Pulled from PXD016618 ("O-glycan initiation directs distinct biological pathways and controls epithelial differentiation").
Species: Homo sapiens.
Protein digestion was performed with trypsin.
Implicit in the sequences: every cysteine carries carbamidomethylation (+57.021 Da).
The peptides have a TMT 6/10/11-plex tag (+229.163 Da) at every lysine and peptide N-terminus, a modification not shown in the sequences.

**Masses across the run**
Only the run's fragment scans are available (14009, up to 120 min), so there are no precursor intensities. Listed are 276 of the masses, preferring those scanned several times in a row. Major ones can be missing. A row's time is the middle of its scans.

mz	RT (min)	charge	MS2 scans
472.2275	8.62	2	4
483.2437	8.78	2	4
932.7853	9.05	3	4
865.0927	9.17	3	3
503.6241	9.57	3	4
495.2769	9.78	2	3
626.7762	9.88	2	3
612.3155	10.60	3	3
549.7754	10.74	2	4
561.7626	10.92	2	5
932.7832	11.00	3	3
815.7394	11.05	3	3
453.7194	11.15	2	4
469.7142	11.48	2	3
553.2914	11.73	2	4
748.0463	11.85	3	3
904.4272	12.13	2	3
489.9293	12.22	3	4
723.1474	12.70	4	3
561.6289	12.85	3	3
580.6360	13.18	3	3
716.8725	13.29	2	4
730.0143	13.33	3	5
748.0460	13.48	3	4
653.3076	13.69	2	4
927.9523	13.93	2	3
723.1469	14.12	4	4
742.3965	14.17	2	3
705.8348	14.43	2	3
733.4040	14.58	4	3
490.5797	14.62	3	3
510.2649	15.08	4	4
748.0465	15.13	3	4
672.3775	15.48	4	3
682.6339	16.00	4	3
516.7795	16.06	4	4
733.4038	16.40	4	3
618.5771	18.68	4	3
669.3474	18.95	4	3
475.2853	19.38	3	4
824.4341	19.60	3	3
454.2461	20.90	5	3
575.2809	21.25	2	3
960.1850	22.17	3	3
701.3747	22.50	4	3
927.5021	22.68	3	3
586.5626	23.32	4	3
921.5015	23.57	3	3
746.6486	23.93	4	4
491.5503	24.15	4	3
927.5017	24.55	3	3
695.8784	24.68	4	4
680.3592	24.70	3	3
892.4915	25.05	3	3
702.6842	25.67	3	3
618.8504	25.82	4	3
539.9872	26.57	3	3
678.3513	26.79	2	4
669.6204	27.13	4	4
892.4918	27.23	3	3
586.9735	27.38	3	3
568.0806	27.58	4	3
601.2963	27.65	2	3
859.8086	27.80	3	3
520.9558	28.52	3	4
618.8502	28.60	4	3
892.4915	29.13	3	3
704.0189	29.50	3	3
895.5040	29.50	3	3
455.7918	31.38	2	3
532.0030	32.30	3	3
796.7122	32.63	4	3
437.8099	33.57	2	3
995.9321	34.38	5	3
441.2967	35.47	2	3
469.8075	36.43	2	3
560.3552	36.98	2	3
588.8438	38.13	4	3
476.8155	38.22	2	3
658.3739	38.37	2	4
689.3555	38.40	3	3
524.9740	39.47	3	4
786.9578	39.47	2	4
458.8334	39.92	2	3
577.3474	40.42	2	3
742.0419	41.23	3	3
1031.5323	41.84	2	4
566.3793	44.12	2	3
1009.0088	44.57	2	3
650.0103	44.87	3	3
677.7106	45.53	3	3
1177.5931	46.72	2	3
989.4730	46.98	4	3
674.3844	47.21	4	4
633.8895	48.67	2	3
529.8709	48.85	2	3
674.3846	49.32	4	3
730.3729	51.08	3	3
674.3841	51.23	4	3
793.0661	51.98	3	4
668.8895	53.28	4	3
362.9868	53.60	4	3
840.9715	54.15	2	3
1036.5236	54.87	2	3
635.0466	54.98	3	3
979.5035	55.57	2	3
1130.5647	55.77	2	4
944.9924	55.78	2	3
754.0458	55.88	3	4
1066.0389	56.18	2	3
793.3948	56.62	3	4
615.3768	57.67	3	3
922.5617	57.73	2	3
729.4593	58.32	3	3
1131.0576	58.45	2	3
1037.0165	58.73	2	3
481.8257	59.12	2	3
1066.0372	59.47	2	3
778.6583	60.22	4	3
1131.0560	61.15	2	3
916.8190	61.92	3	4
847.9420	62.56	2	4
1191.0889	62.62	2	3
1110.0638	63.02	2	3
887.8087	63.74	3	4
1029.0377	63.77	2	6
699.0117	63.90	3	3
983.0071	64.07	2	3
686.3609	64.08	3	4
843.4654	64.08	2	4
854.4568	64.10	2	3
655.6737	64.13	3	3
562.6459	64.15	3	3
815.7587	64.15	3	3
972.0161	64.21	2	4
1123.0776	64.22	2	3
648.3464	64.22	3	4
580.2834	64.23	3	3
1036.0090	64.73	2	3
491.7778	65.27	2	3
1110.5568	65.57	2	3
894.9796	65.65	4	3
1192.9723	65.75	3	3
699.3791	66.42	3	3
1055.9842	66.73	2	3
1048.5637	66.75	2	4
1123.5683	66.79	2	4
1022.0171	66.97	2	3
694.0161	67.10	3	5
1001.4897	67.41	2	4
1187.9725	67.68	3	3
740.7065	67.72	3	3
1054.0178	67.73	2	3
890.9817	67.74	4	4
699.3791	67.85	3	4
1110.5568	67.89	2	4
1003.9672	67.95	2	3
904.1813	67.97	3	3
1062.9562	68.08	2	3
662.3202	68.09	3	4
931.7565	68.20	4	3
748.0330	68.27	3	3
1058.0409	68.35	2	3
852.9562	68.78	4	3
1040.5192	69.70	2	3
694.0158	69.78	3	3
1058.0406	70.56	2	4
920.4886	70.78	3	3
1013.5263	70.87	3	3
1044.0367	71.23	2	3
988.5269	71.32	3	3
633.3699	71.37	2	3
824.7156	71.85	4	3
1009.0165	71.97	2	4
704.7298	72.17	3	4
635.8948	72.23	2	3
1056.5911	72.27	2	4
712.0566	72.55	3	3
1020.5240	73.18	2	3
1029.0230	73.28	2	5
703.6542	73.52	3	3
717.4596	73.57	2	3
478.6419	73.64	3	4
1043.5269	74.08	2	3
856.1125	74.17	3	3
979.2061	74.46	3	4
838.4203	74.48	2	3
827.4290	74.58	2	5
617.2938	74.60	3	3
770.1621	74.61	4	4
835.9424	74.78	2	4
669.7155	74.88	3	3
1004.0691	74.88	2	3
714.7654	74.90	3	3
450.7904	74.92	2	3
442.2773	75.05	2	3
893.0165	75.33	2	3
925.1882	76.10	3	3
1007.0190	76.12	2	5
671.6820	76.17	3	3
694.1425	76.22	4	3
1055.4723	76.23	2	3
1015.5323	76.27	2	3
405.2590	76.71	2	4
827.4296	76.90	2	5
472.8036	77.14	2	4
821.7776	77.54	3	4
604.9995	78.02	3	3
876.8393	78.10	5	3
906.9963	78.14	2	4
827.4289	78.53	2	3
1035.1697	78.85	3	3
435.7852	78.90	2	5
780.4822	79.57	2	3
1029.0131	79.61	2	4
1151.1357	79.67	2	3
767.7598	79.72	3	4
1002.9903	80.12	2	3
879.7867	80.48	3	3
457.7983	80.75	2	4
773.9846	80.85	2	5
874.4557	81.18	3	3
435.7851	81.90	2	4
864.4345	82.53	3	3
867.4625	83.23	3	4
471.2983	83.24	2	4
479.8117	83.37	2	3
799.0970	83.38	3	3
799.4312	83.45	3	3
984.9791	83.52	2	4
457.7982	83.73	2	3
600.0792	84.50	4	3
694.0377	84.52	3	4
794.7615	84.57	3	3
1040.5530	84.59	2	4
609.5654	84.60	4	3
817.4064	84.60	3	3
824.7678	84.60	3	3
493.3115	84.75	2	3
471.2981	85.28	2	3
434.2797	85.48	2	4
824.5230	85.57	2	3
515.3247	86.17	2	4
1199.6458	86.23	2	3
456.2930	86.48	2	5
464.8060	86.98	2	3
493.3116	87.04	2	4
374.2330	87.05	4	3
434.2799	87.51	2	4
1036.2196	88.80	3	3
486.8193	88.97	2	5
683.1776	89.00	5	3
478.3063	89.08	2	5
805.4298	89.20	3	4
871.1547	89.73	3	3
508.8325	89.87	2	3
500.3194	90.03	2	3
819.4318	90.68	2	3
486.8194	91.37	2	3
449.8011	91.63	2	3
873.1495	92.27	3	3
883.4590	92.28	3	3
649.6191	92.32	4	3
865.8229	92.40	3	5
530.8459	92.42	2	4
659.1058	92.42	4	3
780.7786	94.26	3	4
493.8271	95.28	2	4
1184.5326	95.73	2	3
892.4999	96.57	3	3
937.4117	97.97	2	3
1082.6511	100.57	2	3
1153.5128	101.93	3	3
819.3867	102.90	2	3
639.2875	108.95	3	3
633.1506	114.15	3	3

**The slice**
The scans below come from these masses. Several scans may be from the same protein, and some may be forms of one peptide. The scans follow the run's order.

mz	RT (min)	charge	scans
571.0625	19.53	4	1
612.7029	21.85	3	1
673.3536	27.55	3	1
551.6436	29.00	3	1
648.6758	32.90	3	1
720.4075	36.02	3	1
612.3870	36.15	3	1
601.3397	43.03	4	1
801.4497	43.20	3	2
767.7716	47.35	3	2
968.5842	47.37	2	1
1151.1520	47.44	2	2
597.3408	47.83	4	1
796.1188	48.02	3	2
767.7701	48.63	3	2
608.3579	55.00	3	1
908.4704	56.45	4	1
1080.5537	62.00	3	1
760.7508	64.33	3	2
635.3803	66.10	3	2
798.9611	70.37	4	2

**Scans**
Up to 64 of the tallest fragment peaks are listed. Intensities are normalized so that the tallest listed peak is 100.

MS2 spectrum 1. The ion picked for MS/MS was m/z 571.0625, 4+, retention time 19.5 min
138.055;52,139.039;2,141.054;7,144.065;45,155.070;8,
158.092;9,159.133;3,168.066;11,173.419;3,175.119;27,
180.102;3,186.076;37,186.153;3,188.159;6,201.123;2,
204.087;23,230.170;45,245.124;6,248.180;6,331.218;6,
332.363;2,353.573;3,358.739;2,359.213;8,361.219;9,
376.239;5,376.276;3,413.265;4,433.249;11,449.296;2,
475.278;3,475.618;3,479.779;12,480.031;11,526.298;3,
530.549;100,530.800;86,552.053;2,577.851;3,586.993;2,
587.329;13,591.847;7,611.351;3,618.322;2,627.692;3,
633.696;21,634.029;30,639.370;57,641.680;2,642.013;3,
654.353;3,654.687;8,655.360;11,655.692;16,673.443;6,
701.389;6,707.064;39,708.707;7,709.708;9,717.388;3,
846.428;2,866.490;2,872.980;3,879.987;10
Peptide candidates:
- EKPTREVQEVSR plus O-linked sugar of composition HexNAc1Hex1 (+365.132 Da), site not determined | high, 90%
Protein: Golgi integral membrane protein 4 (GOLIM4, O00461)
Fragment matches: Y1++++ = 530.55; Y1++++ isotope = 530.80; Y0+++ = 639.37; oxonium HexNAc fragment = 138.06; oxonium HexNAc fragment = 144.07; tag ion = 230.17; Y1+++ = 707.06; oxonium HexNAc-H2O = 186.08; y1 = 175.12; oxonium HexNAc = 204.09; Y0++++ = 479.78; Y0++++ isotope = 480.03; oxonium HexNAc-2H2O = 168.07; y1-NH3 = 158.09; y3 = 361.22; b1 = 359.21; b6-NH3++ = 591.85; a1 = 331.22; y2-NH3 = 245.12; y6 = 717.39; y5 = 618.32; b2++ = 358.74; y7 = 846.43

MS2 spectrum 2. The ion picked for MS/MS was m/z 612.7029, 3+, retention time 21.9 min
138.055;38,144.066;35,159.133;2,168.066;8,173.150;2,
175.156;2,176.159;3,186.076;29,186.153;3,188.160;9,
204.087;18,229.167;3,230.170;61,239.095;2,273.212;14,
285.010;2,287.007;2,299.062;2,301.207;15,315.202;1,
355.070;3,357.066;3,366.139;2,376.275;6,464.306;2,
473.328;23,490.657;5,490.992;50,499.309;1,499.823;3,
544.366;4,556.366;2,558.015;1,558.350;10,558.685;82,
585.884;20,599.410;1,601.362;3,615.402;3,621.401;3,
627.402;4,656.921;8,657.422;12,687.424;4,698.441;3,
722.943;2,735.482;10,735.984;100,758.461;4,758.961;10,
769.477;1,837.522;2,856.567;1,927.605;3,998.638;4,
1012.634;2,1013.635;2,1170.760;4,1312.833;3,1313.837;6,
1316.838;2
Peptide candidates:
- APT(O-HexNAc1Hex1)KAAPK | high, 90%
Protein: Large ribosomal subunit protein eL24 (RPL24, P83731)
Fragment matches: Y0++ = 735.98; Y1+++ = 558.69; tag ion = 230.17; Y0+++ = 490.99; oxonium HexNAc fragment = 138.06; oxonium HexNAc fragment = 144.07; oxonium HexNAc-H2O = 186.08; y2 = 473.33; y7++ = 585.88; oxonium HexNAc = 204.09; b1 = 301.21; a1 = 273.21; oxonium HexNAc-2H2O = 168.07; y1 = 376.28; y3 = 544.37; int. PTKA = 627.40; b6 = 998.64; y7 = 1170.76; y4 = 615.40; b5 = 927.61; b6++ = 499.82; int. PTKAA = 698.44; oxonium HexHexNAc = 366.14; int. PTK = 556.37; Y1++ = 837.52; b5++ = 464.31; b4 = 856.57; b3 = 499.31

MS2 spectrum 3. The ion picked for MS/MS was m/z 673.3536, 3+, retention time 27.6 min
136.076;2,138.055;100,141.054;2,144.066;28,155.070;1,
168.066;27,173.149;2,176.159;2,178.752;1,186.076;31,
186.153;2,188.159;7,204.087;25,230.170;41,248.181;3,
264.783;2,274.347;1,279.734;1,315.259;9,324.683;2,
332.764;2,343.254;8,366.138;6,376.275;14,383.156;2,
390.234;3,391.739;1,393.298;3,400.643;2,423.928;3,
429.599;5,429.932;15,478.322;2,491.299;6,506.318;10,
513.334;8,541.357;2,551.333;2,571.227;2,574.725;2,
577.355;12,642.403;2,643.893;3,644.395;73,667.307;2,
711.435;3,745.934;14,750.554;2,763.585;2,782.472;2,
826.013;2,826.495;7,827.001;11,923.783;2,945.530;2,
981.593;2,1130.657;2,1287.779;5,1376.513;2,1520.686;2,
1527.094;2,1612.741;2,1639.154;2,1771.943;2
Peptide candidates:
- LYAPT(O-HexNAc2Hex2)HK | high, 90%
Protein: Golgi integral membrane protein 4 (GOLIM4, O00461)
Fragment matches: oxonium HexNAc fragment = 138.06; Y0++ = 644.40; tag ion = 230.17; oxonium HexNAc-H2O = 186.08; oxonium HexNAc fragment = 144.07; oxonium HexNAc-2H2O = 168.07; oxonium HexNAc = 204.09; Y0+++ = 429.93; Y1++ = 745.93; y1 = 376.28; b3 = 577.36; b2 = 506.32; a1 = 315.26; b1 = 343.25; y2 = 513.33; oxonium HexHexNAc = 366.14; Y0 = 1287.78; y4 = 711.44; a2 = 478.32; y5 = 782.47; y6 = 945.53; imm(Y) = 136.08; y5++ = 391.74

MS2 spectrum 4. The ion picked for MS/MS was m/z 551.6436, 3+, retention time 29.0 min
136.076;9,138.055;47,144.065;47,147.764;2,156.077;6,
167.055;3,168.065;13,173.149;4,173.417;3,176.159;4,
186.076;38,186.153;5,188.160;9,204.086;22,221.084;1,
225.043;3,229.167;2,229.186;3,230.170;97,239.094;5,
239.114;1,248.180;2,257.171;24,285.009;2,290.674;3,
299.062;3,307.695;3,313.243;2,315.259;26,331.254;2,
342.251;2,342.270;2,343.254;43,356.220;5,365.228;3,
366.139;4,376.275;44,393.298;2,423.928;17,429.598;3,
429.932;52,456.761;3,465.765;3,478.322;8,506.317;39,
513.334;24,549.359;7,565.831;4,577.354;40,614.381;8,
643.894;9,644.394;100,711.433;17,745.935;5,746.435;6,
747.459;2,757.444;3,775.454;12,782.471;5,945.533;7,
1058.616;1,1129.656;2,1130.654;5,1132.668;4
Peptide candidates:
- LYAPT(O-HexNAc1Hex1)HK | high, 90%
Protein: Golgi integral membrane protein 4 (GOLIM4, O00461)
Fragment matches: Y0++ = 644.39; tag ion = 230.17; Y0+++ = 429.93; oxonium HexNAc fragment = 138.06; oxonium HexNAc fragment = 144.07; y1 = 376.28; b1 = 343.25; b3 = 577.35; b2 = 506.32; oxonium HexNAc-H2O = 186.08; a1 = 315.26; y2++ = 257.17; y2 = 513.33; oxonium HexNAc = 204.09; y4 = 711.43; oxonium HexNAc-2H2O = 168.07; b5 = 775.45; imm(Y) = 136.08; a2 = 478.32; y3 = 614.38; a3 = 549.36; y6 = 945.53; Y1++ isotope = 746.44; y5 = 782.47; Y1++ = 745.94; y4++ = 356.22; oxonium HexHexNAc = 366.14; b5-H2O = 757.44; b6++ = 456.76; y3++ = 307.70; a5 = 747.46; int. TH = 239.11

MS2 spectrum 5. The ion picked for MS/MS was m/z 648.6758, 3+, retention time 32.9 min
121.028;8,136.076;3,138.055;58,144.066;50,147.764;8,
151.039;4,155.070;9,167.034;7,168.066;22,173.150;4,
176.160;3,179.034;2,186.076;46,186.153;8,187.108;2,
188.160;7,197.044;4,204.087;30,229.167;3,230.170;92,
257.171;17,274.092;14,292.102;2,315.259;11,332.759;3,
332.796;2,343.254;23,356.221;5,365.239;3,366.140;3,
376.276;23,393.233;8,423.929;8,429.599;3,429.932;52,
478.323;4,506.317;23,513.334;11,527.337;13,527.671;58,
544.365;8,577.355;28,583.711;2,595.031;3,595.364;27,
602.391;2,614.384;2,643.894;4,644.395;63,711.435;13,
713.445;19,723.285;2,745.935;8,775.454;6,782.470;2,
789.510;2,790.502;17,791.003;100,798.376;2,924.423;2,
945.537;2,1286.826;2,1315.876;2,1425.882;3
Peptide candidates:
- LYAPT(O-HexNAc1Hex1NeuAc1)HK | high, 90%
Protein: Golgi integral membrane protein 4 (GOLIM4, O00461)
Fragment matches: tag ion = 230.17; Y0++ = 644.40; oxonium HexNAc fragment = 138.06; Y0+++ = 429.93; oxonium HexNAc fragment = 144.07; oxonium HexNAc-H2O = 186.08; oxonium HexNAc = 204.09; b3 = 577.36; y1 = 376.28; b2 = 506.32; b1 = 343.25; oxonium HexNAc-2H2O = 168.07; y2++ = 257.17; oxonium NeuAc-H2O = 274.09; y4 = 711.44; y2 = 513.33; a1 = 315.26; Y1++ = 745.94; b5 = 775.45; y4++ = 356.22; a2 = 478.32; oxonium HexHexNAc = 366.14; imm(Y) = 136.08; y3 = 614.38; y5 = 782.47; oxonium NeuAc = 292.10; y6 = 945.54

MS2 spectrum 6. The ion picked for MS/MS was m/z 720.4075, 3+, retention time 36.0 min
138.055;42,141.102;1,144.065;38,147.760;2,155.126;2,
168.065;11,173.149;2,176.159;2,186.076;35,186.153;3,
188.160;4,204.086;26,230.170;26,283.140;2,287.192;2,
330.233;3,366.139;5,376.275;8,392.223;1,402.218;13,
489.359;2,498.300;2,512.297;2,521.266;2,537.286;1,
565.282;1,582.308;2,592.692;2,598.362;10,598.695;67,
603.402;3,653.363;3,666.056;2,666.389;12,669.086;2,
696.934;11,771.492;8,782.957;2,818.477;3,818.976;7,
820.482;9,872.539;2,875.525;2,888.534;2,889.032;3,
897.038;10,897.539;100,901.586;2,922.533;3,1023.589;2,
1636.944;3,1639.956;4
Peptide candidates:
- GDYKT(O-HexNAc1Hex1)PANLK | high, 90%
Protein: Protein-tyrosine sulfotransferase 2 (TPST2, O60704)
Fragment matches: Y0++ = 897.54; Y0+++ = 598.70; oxonium HexNAc fragment = 138.06; oxonium HexNAc fragment = 144.07; oxonium HexNAc-H2O = 186.08; tag ion = 230.17; oxonium HexNAc = 204.09; b2 = 402.22; Y1+++ = 666.39; y8++ = 696.93; oxonium HexNAc-2H2O = 168.07; y5 = 771.49; y1 = 376.28; oxonium HexHexNAc = 366.14; b8++ = 653.36; b4 = 922.53; y3 = 603.40; y2 = 489.36; b5 = 1023.59; y6 = 872.54; int. PAN = 283.14; b1 = 287.19; b5++ = 512.30; a3 = 537.29; b3 = 565.28

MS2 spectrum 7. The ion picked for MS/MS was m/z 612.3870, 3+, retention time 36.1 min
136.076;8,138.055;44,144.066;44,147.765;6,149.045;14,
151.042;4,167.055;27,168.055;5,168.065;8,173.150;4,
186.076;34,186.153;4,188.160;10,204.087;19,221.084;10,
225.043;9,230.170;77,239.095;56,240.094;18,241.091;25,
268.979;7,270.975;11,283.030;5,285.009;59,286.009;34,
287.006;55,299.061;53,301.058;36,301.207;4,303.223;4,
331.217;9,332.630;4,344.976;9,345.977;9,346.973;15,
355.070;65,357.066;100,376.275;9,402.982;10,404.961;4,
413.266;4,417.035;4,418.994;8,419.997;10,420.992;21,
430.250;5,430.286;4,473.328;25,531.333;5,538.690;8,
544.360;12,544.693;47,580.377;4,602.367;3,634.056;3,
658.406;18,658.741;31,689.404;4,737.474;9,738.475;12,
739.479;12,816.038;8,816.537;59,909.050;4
Peptide candidates:
- TVTASIKPK plus O-linked sugar of composition HexNAc1 (+203.079 Da), site not determined | high, 90%
Protein: Prolyl 3-hydroxylase 2 (P3H2, Q8IVL5)
Fragment matches: tag ion = 230.17; Y0++ = 816.54; Y0+++ = 544.69; oxonium HexNAc fragment = 144.07; oxonium HexNAc fragment = 138.06; oxonium HexNAc-H2O = 186.08; y2 = 473.33; oxonium HexNAc = 204.09; b1 = 331.22; y1 = 376.28; oxonium HexNAc-2H2O = 168.07; b3 = 531.33; b7++ = 580.38; a1 = 303.22; b2 = 430.29; b5 = 689.40; b4 = 602.37

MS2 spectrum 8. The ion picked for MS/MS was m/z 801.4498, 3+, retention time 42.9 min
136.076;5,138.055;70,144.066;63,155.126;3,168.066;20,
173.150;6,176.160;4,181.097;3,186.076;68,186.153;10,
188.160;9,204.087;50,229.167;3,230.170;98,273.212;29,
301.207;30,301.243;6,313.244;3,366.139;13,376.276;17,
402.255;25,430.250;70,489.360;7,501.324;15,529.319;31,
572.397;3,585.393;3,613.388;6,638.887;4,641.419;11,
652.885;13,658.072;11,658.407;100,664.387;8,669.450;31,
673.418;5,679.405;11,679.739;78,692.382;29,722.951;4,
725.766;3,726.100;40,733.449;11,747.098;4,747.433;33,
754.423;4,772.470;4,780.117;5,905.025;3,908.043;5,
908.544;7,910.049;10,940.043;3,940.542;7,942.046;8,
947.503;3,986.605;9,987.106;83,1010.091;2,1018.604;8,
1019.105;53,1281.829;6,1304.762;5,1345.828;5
Peptide candidates:
- AEVYPS(O-HexNAc1Hex1)AKPM(ox)IK | high, 90%
Protein: Golgi integral membrane protein 4 (GOLIM4, O00461)
Fragment matches: tag ion = 230.17; Y0+++ = 679.74; oxonium HexNAc fragment = 138.06; b2 = 430.25; oxonium HexNAc-H2O = 186.08; oxonium HexNAc fragment = 144.07; Y0++ = 1019.11; oxonium HexNAc = 204.09; Y1+++ = 747.43; b3 = 529.32; y4-CH4SO = 669.45; b1 = 301.21; b4 = 692.38; a1 = 273.21; a2 = 402.26; oxonium HexNAc-2H2O = 168.07; y1 = 376.28; a3 = 501.32; b8++ = 652.89; oxonium HexHexNAc = 366.14; y8-CH4SO++ = 641.42; y4 = 733.45; a4 = 664.39; y2 = 489.36; y8-CH4SO = 1281.83; int. PSAK = 613.39; y8++ = 673.42; p-CH4SO+++ = 780.12; b8 = 1304.76; y8 = 1345.83; imm(Y) = 136.08; y3-CH4SO = 572.40; b7 = 947.50

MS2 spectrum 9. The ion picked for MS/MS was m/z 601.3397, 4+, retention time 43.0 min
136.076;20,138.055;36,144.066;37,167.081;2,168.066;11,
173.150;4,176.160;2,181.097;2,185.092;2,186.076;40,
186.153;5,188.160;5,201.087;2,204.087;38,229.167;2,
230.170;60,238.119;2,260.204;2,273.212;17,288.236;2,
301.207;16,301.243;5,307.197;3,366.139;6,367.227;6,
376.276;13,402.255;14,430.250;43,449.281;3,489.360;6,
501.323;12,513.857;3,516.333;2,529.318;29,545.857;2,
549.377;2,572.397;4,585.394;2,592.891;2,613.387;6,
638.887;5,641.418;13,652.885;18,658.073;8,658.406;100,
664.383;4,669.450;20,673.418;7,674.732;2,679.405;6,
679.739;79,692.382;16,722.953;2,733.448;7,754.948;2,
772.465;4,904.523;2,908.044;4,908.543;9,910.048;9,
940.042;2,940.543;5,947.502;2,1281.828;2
Peptide candidates:
- AEVYPS(O-HexNAc1Hex1)AKPM(ox)IK | high, 90%
Protein: Golgi integral membrane protein 4 (GOLIM4, O00461)
Fragment matches: Y0+++ = 679.74; tag ion = 230.17; b2 = 430.25; oxonium HexNAc-H2O = 186.08; oxonium HexNAc = 204.09; oxonium HexNAc fragment = 144.07; oxonium HexNAc fragment = 138.06; b3 = 529.32; y4-CH4SO = 669.45; imm(Y) = 136.08; b8++ = 652.89; a1 = 273.21; b1 = 301.21; b4 = 692.38; a2 = 402.26; y8-CH4SO++ = 641.42; y1 = 376.28; a3 = 501.32; oxonium HexNAc-2H2O = 168.07; y8++ = 673.42; y4 = 733.45; oxonium HexHexNAc = 366.14; y2 = 489.36; int. PSAK = 613.39; y4++ = 367.23; a4 = 664.38; y3-CH4SO = 572.40; y8+++ = 449.28; y5-CH4SO++ = 513.86; int. SAK = 516.33; y9-CH4SO++ = 722.95; y8-CH4SO = 1281.83; int. PS = 185.09; y5++ = 545.86; y9++ = 754.95; int. PS-H2O = 167.08; b7 = 947.50

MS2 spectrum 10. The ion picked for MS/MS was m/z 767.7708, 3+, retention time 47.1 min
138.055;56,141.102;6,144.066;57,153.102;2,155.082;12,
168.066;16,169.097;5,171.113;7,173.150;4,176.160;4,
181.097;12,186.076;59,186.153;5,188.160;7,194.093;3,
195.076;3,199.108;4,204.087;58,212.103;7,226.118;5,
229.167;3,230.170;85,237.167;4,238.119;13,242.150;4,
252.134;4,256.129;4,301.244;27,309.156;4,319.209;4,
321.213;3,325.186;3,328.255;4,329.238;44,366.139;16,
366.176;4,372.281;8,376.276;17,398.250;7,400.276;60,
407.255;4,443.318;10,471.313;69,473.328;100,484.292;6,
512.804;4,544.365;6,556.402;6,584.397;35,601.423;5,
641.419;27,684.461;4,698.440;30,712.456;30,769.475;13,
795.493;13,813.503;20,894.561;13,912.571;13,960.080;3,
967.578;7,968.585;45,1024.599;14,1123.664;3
Peptide candidates:
- VAALQTVGPTAGPAPK + O-linked sugar of composition HexNAc1Hex1 (+365.132 Da) (site open) | high, 90%
Protein: Uncharacterized protein KIAA2013 (KIAA2013, Q8IYS2)
Fragment matches: y2 = 473.33; tag ion = 230.17; b3 = 471.31; b2 = 400.28; oxonium HexNAc-H2O = 186.08; oxonium HexNAc = 204.09; oxonium HexNAc fragment = 144.07; oxonium HexNAc fragment = 138.06; Y0++ = 968.59; b1 = 329.24; b4 = 584.40; y5 = 698.44; b5 = 712.46; a1 = 301.24; y4 = 641.42; b6 = 813.50; y1 = 376.28; oxonium HexNAc-2H2O = 168.07; oxonium HexHexNAc = 366.14; y9 = 1024.60; b7 = 912.57; y6 = 769.48; int. GPT-H2O = 238.12; b7-H2O = 894.56; b6-H2O = 795.49; int. PT-H2O = 181.10; int. GP = 155.08; a3 = 443.32; a2 = 372.28; y8 = 967.58; int. PT-CO = 171.11; y3 = 544.37; a4 = 556.40; y8++ = 484.29; int. PA-CO = 141.10; int. AGP = 226.12; int. PA = 169.10; int. LQ = 242.15; int. PT = 199.11; int. GPT = 256.13; y2++ = 237.17; y9++ = 512.80; a5 = 684.46; y10 = 1123.66; y4++ = 321.21

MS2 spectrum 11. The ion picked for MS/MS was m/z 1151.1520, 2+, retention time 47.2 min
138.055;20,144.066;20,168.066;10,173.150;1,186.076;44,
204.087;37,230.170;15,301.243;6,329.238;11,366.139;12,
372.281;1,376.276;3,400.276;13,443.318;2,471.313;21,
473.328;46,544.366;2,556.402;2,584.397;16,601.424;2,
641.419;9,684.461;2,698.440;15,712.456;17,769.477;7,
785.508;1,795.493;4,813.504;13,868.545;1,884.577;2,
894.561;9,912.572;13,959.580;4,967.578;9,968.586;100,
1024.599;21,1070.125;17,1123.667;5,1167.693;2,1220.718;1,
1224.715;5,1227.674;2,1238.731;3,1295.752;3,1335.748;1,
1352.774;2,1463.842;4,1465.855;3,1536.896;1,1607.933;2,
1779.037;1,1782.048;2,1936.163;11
Peptide candidates:
- VAALQTVGPTAGPAPK with O-linked sugar of composition HexNAc1Hex1 (+365.132 Da); the site is not settled | high, 90%
Protein: Uncharacterized protein KIAA2013 (KIAA2013, Q8IYS2)
Fragment matches: Y0++ = 968.59; y2 = 473.33; oxonium HexNAc-H2O = 186.08; oxonium HexNAc = 204.09; y9 = 1024.60; b3 = 471.31; oxonium HexNAc fragment = 144.07; oxonium HexNAc fragment = 138.06; Y1++ = 1070.13; b5 = 712.46; b4 = 584.40; y5 = 698.44; tag ion = 230.17; b6 = 813.50; b2 = 400.28; b7 = 912.57; oxonium HexHexNAc = 366.14; Y0 = 1936.16; b1 = 329.24; oxonium HexNAc-2H2O = 168.07; y8 = 967.58; y4 = 641.42; b7-H2O = 894.56; y6 = 769.48; a1 = 301.24; y10 = 1123.67; y11 = 1224.72; b6-H2O = 795.49; b14 = 1463.84; y1 = 376.28; b11 = 1238.73; b12 = 1295.75; y13 = 1465.86; y12 = 1352.77; a3 = 443.32; a5 = 684.46; y15 = 1607.93; b10 = 1167.69; a4 = 556.40; a7 = 884.58; y3 = 544.37; a6 = 785.51; a2 = 372.28; y14 = 1536.90; y12-NH3 = 1335.75; b11-H2O = 1220.72

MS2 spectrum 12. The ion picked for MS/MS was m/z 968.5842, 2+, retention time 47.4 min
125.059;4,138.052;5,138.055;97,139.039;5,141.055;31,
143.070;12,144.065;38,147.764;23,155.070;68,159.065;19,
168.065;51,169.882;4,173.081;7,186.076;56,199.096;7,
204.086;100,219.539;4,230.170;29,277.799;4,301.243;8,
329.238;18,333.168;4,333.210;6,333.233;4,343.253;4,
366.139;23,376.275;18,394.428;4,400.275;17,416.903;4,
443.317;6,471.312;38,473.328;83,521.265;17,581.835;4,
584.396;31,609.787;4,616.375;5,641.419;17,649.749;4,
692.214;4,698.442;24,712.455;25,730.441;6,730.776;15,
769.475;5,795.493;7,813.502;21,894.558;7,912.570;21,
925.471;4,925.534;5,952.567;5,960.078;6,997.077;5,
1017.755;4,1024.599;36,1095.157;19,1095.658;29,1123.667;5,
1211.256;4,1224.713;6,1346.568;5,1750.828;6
Peptide candidates:
- VAALQTVGPTAGPAPK | very high, 99%
Protein: Uncharacterized protein KIAA2013 (KIAA2013, Q8IYS2)
Fragment matches: y2 = 473.33; b3 = 471.31; y9 = 1024.60; b4 = 584.40; tag ion = 230.17; b5 = 712.46; y5 = 698.44; b6 = 813.50; b7 = 912.57; b1 = 329.24; y1 = 376.28; y4 = 641.42; b2 = 400.28; a1 = 301.24; b6-H2O = 795.49; b7-H2O = 894.56; p-NH3++ = 960.08; a3 = 443.32; y11 = 1224.71; b8-NH3 = 952.57; y6 = 769.48; y10 = 1123.67

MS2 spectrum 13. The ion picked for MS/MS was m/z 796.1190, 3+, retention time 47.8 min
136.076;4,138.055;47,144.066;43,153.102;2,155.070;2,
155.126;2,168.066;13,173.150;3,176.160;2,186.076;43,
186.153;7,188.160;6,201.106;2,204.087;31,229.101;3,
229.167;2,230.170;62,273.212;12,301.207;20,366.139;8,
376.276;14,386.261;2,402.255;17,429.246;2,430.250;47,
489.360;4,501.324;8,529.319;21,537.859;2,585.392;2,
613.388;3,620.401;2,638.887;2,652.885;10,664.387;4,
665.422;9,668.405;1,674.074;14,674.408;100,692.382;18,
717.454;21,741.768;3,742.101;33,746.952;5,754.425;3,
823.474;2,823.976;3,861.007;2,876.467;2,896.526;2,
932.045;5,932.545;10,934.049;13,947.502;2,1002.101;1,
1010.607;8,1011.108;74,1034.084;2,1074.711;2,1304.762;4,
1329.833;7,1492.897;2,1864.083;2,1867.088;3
Peptide candidates:
- AEVYPS(O-HexNAc1Hex1)AKPMIK | high, 90%
Protein: Golgi integral membrane protein 4 (GOLIM4, O00461)
Fragment matches: Y0+++ = 674.41; Y0++ = 1011.11; tag ion = 230.17; oxonium HexNAc fragment = 138.06; b2 = 430.25; oxonium HexNAc fragment = 144.07; oxonium HexNAc-H2O = 186.08; Y1+++ = 742.10; oxonium HexNAc = 204.09; y4 = 717.45; b3 = 529.32; b1 = 301.21; b4 = 692.38; a2 = 402.26; y1 = 376.28; oxonium HexNAc-2H2O = 168.07; a1 = 273.21; b8++ = 652.89; y8++ = 665.42; a3 = 501.32; oxonium HexHexNAc = 366.14; y8 = 1329.83; y9++ = 746.95; y2 = 489.36; imm(Y) = 136.08; b8 = 1304.76; a4 = 664.39; int. PSAK = 613.39; b11++ isotope = 823.98; int. PM = 229.10; y9 = 1492.90; y11++ = 861.01; y5++ = 537.86; int. PM-CO = 201.11; b11++ = 823.47; b7 = 947.50; y3 = 620.40; b6 = 876.47; y5 = 1074.71

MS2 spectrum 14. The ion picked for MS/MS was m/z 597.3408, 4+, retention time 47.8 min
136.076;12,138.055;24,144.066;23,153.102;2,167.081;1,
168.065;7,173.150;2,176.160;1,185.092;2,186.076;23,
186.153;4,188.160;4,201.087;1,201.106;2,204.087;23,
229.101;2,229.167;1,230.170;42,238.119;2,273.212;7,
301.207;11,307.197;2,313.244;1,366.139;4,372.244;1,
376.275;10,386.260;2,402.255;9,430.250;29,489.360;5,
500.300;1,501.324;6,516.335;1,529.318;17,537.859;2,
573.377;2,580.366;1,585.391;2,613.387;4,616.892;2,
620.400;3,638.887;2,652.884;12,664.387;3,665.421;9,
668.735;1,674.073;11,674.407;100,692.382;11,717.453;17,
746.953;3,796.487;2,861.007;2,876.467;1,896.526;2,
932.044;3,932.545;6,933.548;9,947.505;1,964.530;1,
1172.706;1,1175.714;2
Peptide candidates:
- AEVYPS(O-HexNAc1Hex1)AKPMIK | high, 90%
Protein: Golgi integral membrane protein 4 (GOLIM4, O00461)
Fragment matches: Y0+++ = 674.41; tag ion = 230.17; b2 = 430.25; oxonium HexNAc fragment = 138.06; oxonium HexNAc fragment = 144.07; oxonium HexNAc = 204.09; oxonium HexNAc-H2O = 186.08; y4 = 717.45; b3 = 529.32; imm(Y) = 136.08; b8++ = 652.88; b1 = 301.21; b4 = 692.38; y1 = 376.28; y8++ = 665.42; a2 = 402.26; a1 = 273.21; oxonium HexNAc-2H2O = 168.07; a3 = 501.32; y2 = 489.36; int. PSAK = 613.39; oxonium HexHexNAc = 366.14; a4 = 664.39; y3 = 620.40; y9++ = 746.95; y6++ = 573.38; y7++ = 616.89; int. PM = 229.10; int. PM-CO = 201.11; y10++ = 796.49; y11++ = 861.01; int. PS = 185.09; y5++ = 537.86; int. SAK = 516.34; int. PS-H2O = 167.08; b6 = 876.47; b7 = 947.51

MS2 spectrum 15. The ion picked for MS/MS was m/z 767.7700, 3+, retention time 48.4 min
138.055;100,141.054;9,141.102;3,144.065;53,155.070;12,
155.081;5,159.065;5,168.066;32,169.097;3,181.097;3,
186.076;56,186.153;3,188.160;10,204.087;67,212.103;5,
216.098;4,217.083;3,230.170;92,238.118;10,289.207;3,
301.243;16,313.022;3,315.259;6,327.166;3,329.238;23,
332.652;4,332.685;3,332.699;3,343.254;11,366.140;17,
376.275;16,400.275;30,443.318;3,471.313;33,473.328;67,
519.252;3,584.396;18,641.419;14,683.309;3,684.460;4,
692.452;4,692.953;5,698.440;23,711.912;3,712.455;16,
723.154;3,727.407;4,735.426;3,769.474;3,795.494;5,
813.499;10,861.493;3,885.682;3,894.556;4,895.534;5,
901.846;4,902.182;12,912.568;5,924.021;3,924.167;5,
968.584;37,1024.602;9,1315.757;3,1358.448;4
Peptide candidates:
- VAALQTVGPTAGPAPK plus O-linked sugar of composition HexNAc1Hex1 (+365.132 Da), site not determined | high, 90%
Protein: Uncharacterized protein KIAA2013 (KIAA2013, Q8IYS2)
Fragment matches: oxonium HexNAc fragment = 138.06; tag ion = 230.17; y2 = 473.33; oxonium HexNAc = 204.09; oxonium HexNAc-H2O = 186.08; oxonium HexNAc fragment = 144.07; Y0++ = 968.58; b3 = 471.31; oxonium HexNAc-2H2O = 168.07; b2 = 400.28; y5 = 698.44; b1 = 329.24; b4 = 584.40; oxonium HexHexNAc = 366.14; b5 = 712.46; y1 = 376.28; a1 = 301.24; y4 = 641.42; b6 = 813.50; y9 = 1024.60; b6-H2O = 795.49; int. GP = 155.08; b7 = 912.57; a5 = 684.46; b7-H2O = 894.56; y6 = 769.47; a3 = 443.32; int. GPTA = 327.17; int. PA = 169.10; int. PA-CO = 141.10

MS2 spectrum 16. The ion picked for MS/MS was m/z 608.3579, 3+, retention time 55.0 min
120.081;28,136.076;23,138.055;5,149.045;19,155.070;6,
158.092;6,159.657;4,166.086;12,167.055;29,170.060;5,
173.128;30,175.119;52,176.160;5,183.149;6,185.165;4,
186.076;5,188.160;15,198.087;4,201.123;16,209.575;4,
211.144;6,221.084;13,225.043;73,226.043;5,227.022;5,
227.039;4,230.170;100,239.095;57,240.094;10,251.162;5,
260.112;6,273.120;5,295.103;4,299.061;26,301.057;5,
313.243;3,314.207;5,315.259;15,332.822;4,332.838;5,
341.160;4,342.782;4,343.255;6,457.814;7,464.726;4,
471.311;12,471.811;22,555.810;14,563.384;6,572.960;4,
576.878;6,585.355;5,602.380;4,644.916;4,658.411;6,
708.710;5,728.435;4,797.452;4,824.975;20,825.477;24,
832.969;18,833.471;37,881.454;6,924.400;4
Peptide candidates:
- IQNKPLYFADR | very high, 99%
Protein: Annexin A2 (ANXA2, P07355)
Fragment matches: tag ion = 230.17; y1 = 175.12; imm(F) = 120.08; b10++ isotope = 825.48; imm(Y) = 136.08; b4++ = 471.81; b10++ = 824.98; a1 = 315.26; b2 = 471.31; b6++ = 576.88; y1-NH3 = 158.09; y7 = 881.45; b1 = 343.26; b7++ = 658.41; b3 = 585.36; y2-NH3 = 273.12

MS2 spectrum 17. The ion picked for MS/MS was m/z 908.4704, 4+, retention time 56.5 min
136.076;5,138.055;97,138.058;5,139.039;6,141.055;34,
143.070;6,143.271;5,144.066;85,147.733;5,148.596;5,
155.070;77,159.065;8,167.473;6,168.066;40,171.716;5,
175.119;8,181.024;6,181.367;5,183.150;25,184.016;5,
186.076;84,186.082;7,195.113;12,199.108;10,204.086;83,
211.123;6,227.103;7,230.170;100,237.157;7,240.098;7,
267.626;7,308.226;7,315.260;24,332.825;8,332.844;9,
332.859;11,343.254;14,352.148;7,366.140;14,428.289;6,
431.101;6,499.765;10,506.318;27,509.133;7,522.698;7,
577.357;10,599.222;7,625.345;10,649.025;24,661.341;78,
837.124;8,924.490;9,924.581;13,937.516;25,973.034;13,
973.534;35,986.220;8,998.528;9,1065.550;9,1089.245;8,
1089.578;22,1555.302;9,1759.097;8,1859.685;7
Peptide candidates: unknown

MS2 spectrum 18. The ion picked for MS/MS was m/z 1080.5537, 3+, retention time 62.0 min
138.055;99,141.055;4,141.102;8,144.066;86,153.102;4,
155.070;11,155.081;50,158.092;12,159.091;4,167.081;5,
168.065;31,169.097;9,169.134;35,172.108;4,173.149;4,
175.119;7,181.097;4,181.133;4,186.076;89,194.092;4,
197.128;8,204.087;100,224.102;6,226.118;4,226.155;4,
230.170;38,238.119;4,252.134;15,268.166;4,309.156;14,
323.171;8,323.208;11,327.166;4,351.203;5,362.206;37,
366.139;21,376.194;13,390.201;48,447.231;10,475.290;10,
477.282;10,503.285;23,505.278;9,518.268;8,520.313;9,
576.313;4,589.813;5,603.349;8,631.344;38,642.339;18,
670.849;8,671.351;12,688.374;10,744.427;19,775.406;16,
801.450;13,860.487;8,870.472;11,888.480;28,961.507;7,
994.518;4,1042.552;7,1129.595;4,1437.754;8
Peptide candidates:
- CLQLGSPGPGPVAAGPGPASVSGLAAGSGR with O-linked sugar of composition HexNAc1Hex1 (+365.132 Da); the site is not settled | high, 90%
Protein: Uncharacterized protein KIAA2013 (KIAA2013, Q8IYS2)
Fragment matches: oxonium HexNAc = 204.09; oxonium HexNAc fragment = 138.06; oxonium HexNAc-H2O = 186.08; oxonium HexNAc fragment = 144.07; int. PG = 155.08; b1 = 390.20; b3 = 631.34; tag ion = 230.17; a1 = 362.21; int. PV-CO = 169.13; oxonium HexNAc-2H2O = 168.07; b6 = 888.48; b2 = 503.29; oxonium HexHexNAc = 366.14; b4 = 744.43; y15++ = 642.34; y9 = 775.41; int. PGP = 252.13; int. PGPG = 309.16; y4 = 376.19; b5 = 801.45; y1-NH3 = 158.09; y8-NH3 = 671.35; b6-H2O = 870.47; y8 = 688.37; a2 = 475.29; y5 = 447.23; int. PGPGPV = 505.28; int. PA = 169.10; int. PGPA = 323.17; a3 = 603.35; int. PA-CO = 141.10; y6 = 518.27; y16++ = 670.85; Y0++ = 1437.75; a6 = 860.49; int. PV = 197.13; y11 = 961.51; b8 = 1042.55; y1 = 175.12; int. PGPV = 351.20; y13 = 1129.60; int. PVA = 268.17; int. AGP = 226.12

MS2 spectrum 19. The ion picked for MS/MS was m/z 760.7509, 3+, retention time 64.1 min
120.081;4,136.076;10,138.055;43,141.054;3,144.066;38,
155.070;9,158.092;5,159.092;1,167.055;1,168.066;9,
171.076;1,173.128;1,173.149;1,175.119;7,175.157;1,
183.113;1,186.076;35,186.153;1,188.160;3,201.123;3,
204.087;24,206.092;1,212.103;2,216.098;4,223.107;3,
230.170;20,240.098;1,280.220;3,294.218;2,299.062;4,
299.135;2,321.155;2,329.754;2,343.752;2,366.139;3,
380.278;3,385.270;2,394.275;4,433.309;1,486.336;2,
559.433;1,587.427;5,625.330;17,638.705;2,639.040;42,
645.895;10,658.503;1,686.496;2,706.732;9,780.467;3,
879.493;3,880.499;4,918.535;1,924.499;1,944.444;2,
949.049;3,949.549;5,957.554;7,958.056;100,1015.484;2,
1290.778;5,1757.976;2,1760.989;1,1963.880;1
Peptide candidates:
- KVTIAGFDLSSYR plus O-linked sugar of composition HexNAc1Hex1 (+365.132 Da), site not determined | high, 90%
Protein: Protein-tyrosine sulfotransferase 2 (TPST2, O60704)
Fragment matches: Y0++ = 958.06; oxonium HexNAc fragment = 138.06; Y0+++ = 639.04; oxonium HexNAc fragment = 144.07; oxonium HexNAc-H2O = 186.08; oxonium HexNAc = 204.09; tag ion = 230.17; y5 = 625.33; imm(Y) = 136.08; b8++ = 645.90; Y1+++ = 706.73; oxonium HexNAc-2H2O = 168.07; y1 = 175.12; b1 = 587.43; b8 = 1290.78; y1-NH3 = 158.09; b3++ = 394.28; imm(F) = 120.08; oxonium HexHexNAc = 366.14; int. VT = 201.12; b11-H2O++ = 780.47; b2++ = 343.75; y8 = 944.44; b2 = 686.50; b5++ = 486.34; b3-H2O++ = 385.27; b1++ = 294.22; y2-NH3 = 321.16; y9 = 1015.48; a1 = 559.43; int. VT-H2O = 183.11; int. VT-CO = 173.13; a2 = 658.50

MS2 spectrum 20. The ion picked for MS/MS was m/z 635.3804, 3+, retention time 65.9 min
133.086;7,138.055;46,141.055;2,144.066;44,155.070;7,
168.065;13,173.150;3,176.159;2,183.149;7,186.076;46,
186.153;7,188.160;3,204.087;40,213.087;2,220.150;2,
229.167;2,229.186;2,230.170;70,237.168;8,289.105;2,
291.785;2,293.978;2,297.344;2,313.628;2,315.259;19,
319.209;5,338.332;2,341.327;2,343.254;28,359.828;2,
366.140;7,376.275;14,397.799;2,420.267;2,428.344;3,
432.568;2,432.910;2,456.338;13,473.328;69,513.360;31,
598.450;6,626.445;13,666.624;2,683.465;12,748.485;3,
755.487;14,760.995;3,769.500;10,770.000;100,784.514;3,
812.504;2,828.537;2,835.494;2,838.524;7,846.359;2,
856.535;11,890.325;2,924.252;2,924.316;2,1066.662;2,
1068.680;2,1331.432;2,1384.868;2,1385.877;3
Peptide candidates:
- LLGIET(O-HexNAc1Hex1)PLPK | high, 90%
Protein: Intercellular adhesion molecule 1 (ICAM1, P05362)
Fragment matches: Y0++ = 770.00; tag ion = 230.17; y2 = 473.33; oxonium HexNAc-H2O = 186.08; oxonium HexNAc fragment = 138.06; oxonium HexNAc fragment = 144.07; oxonium HexNAc = 204.09; b3 = 513.36; b1 = 343.25; a1 = 315.26; b5 = 755.49; y1 = 376.28; b2 = 456.34; oxonium HexNAc-2H2O = 168.07; b4 = 626.45; y4 = 683.47; b6 = 856.54; y2++ = 237.17; oxonium HexHexNAc = 366.14; b6-H2O = 838.52; a4 = 598.45; a2 = 428.34; y5 = 784.51; b8 = 1066.66; a6 = 828.54

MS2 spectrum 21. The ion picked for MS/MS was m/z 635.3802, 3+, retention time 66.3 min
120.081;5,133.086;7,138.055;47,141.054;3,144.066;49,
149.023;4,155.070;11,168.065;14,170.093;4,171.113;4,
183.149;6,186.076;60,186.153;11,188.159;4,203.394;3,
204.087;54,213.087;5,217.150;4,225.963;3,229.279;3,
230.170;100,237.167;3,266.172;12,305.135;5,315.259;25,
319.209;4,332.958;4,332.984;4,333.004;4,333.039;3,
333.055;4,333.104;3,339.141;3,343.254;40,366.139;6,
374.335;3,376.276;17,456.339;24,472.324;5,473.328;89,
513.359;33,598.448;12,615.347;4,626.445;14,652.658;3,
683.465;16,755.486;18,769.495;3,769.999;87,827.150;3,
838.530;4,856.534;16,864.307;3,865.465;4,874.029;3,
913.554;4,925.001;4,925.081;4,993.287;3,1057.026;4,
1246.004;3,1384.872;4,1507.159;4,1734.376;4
Peptide candidates:
- LLGIET(O-HexNAc1Hex1)PLPK | high, 90%
Protein: Intercellular adhesion molecule 1 (ICAM1, P05362)
Fragment matches: tag ion = 230.17; y2 = 473.33; Y0++ = 770.00; oxonium HexNAc-H2O = 186.08; oxonium HexNAc = 204.09; oxonium HexNAc fragment = 144.07; oxonium HexNAc fragment = 138.06; b1 = 343.25; b3 = 513.36; a1 = 315.26; b2 = 456.34; b5 = 755.49; y1 = 376.28; y4 = 683.47; b6 = 856.53; b4 = 626.45; oxonium HexNAc-2H2O = 168.07; a4 = 598.45; oxonium HexHexNAc = 366.14; b6-H2O = 838.53; y6 = 913.55; int. LG = 171.11; y2++ = 237.17

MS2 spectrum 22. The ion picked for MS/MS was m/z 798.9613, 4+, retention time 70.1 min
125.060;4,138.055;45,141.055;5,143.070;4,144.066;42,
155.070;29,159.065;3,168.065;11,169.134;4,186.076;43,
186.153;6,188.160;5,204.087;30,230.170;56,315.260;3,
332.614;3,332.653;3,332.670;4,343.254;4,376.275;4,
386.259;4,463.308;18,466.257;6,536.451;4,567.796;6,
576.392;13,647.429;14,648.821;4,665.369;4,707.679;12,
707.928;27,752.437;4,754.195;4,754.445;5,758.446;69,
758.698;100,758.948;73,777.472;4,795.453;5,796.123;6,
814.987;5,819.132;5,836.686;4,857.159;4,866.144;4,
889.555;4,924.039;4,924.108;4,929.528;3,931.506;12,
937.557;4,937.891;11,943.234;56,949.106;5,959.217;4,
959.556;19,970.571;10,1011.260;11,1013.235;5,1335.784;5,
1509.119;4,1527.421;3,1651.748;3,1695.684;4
Peptide candidates:
- IERSTDQVIKPVNLEALSK and O-linked sugar of composition HexNAc1Hex1 (+365.132 Da), position not fixed by the fragments | high, 90%
Protein: Protein-tyrosine sulfotransferase 2 (TPST2, O60704)
Fragment matches: tag ion = 230.17; Y0+++ = 943.23; oxonium HexNAc fragment = 138.06; oxonium HexNAc-H2O = 186.08; oxonium HexNAc fragment = 144.07; oxonium HexNAc = 204.09; Y0++++ isotope = 707.93; y2 = 463.31; y4 = 647.43; y3 = 576.39; b6 = 931.51; Y0++++ = 707.68; oxonium HexNAc-2H2O = 168.07; b6++ = 466.26; b10++ = 814.99; y13++ = 949.11; b1 = 343.25; y1 = 376.28; y6 = 889.56; a1 = 315.26

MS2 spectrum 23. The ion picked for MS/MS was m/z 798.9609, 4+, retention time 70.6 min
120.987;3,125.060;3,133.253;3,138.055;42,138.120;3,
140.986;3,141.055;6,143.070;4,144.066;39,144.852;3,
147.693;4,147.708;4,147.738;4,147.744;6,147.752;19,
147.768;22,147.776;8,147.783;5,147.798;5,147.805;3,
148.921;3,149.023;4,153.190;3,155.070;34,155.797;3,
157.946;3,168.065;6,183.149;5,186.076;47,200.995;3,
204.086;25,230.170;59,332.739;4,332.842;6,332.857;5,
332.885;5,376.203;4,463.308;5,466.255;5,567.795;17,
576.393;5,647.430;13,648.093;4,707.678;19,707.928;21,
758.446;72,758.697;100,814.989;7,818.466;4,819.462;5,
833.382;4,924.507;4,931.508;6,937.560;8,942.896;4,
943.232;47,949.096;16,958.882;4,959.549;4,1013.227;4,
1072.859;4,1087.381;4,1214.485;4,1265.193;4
Peptide candidates: no peptide assigned

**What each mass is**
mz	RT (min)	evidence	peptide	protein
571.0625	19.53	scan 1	EKPTREVQEVSR and O-linked sugar of composition HexNAc1Hex1 (+365.132 Da), position not fixed by the fragments	GOLIM4
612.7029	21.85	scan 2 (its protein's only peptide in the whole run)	APT(O-HexNAc1Hex1)KAAPK	RPL24 (rests on one peptide)
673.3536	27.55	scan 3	LYAPT(O-HexNAc2Hex2)HK	GOLIM4
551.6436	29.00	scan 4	LYAPT(O-HexNAc1Hex1)HK	GOLIM4
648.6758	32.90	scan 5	LYAPT(O-HexNAc1Hex1NeuAc1)HK	GOLIM4
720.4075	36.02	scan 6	GDYKT(O-HexNAc1Hex1)PANLK	TPST2
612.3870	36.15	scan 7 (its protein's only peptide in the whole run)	TVTASIKPK with O-linked sugar of composition HexNAc1 (+203.079 Da); the site is not settled	P3H2 (rests on one peptide)
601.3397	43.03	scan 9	AEVYPS(O-HexNAc1Hex1)AKPM(ox)IK	GOLIM4
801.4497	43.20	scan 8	AEVYPS(O-HexNAc1Hex1)AKPM(ox)IK	GOLIM4
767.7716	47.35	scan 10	VAALQTVGPTAGPAPK + O-linked sugar of composition HexNAc1Hex1 (+365.132 Da) (site open)	KIAA2013
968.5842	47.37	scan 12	VAALQTVGPTAGPAPK	KIAA2013
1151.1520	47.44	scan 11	VAALQTVGPTAGPAPK and O-linked sugar of composition HexNAc1Hex1 (+365.132 Da), position not fixed by the fragments	KIAA2013
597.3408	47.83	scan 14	AEVYPS(O-HexNAc1Hex1)AKPMIK	GOLIM4
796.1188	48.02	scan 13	AEVYPS(O-HexNAc1Hex1)AKPMIK	GOLIM4
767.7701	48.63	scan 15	VAALQTVGPTAGPAPK with O-linked sugar of composition HexNAc1Hex1 (+365.132 Da) (unlocalised)	KIAA2013
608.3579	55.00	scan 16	IQNKPLYFADR	ANXA2
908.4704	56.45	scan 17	unassigned	-
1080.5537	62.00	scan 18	CLQLGSPGPGPVAAGPGPASVSGLAAGSGR, carrying O-linked sugar of composition HexNAc1Hex1 (+365.132 Da) at an undetermined site	KIAA2013
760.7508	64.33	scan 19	KVTIAGFDLSSYR plus O-linked sugar of composition HexNAc1Hex1 (+365.132 Da), site not determined	TPST2
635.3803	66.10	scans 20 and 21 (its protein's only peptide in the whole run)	LLGIET(O-HexNAc1Hex1)PLPK	ICAM1 (rests on one peptide)
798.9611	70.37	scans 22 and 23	IERSTDQVIKPVNLEALSK with O-linked sugar of composition HexNAc1Hex1 (+365.132 Da); the site is not settled	TPST2

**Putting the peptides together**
- Scans 1, 3, 4, 5, 8, 9, 13 and 14: 3 peptides of Golgi integral membrane protein 4 (GOLIM4, O00461). These scans cover residues 273-284, 304-310 and 391-402 of its 696 residues.
- Scans 6, 19 and 22: 3 peptides of Protein-tyrosine sulfotransferase 2 (TPST2, O60704). These scans cover residues 196-208, 282-300 and 351-360 of its 377 residues.
- Scans 10, 11, 12, 15 and 18: 2 peptides of Uncharacterized protein KIAA2013 (KIAA2013, Q8IYS2). These scans cover residues 154-183 and 215-230 of its 634 residues.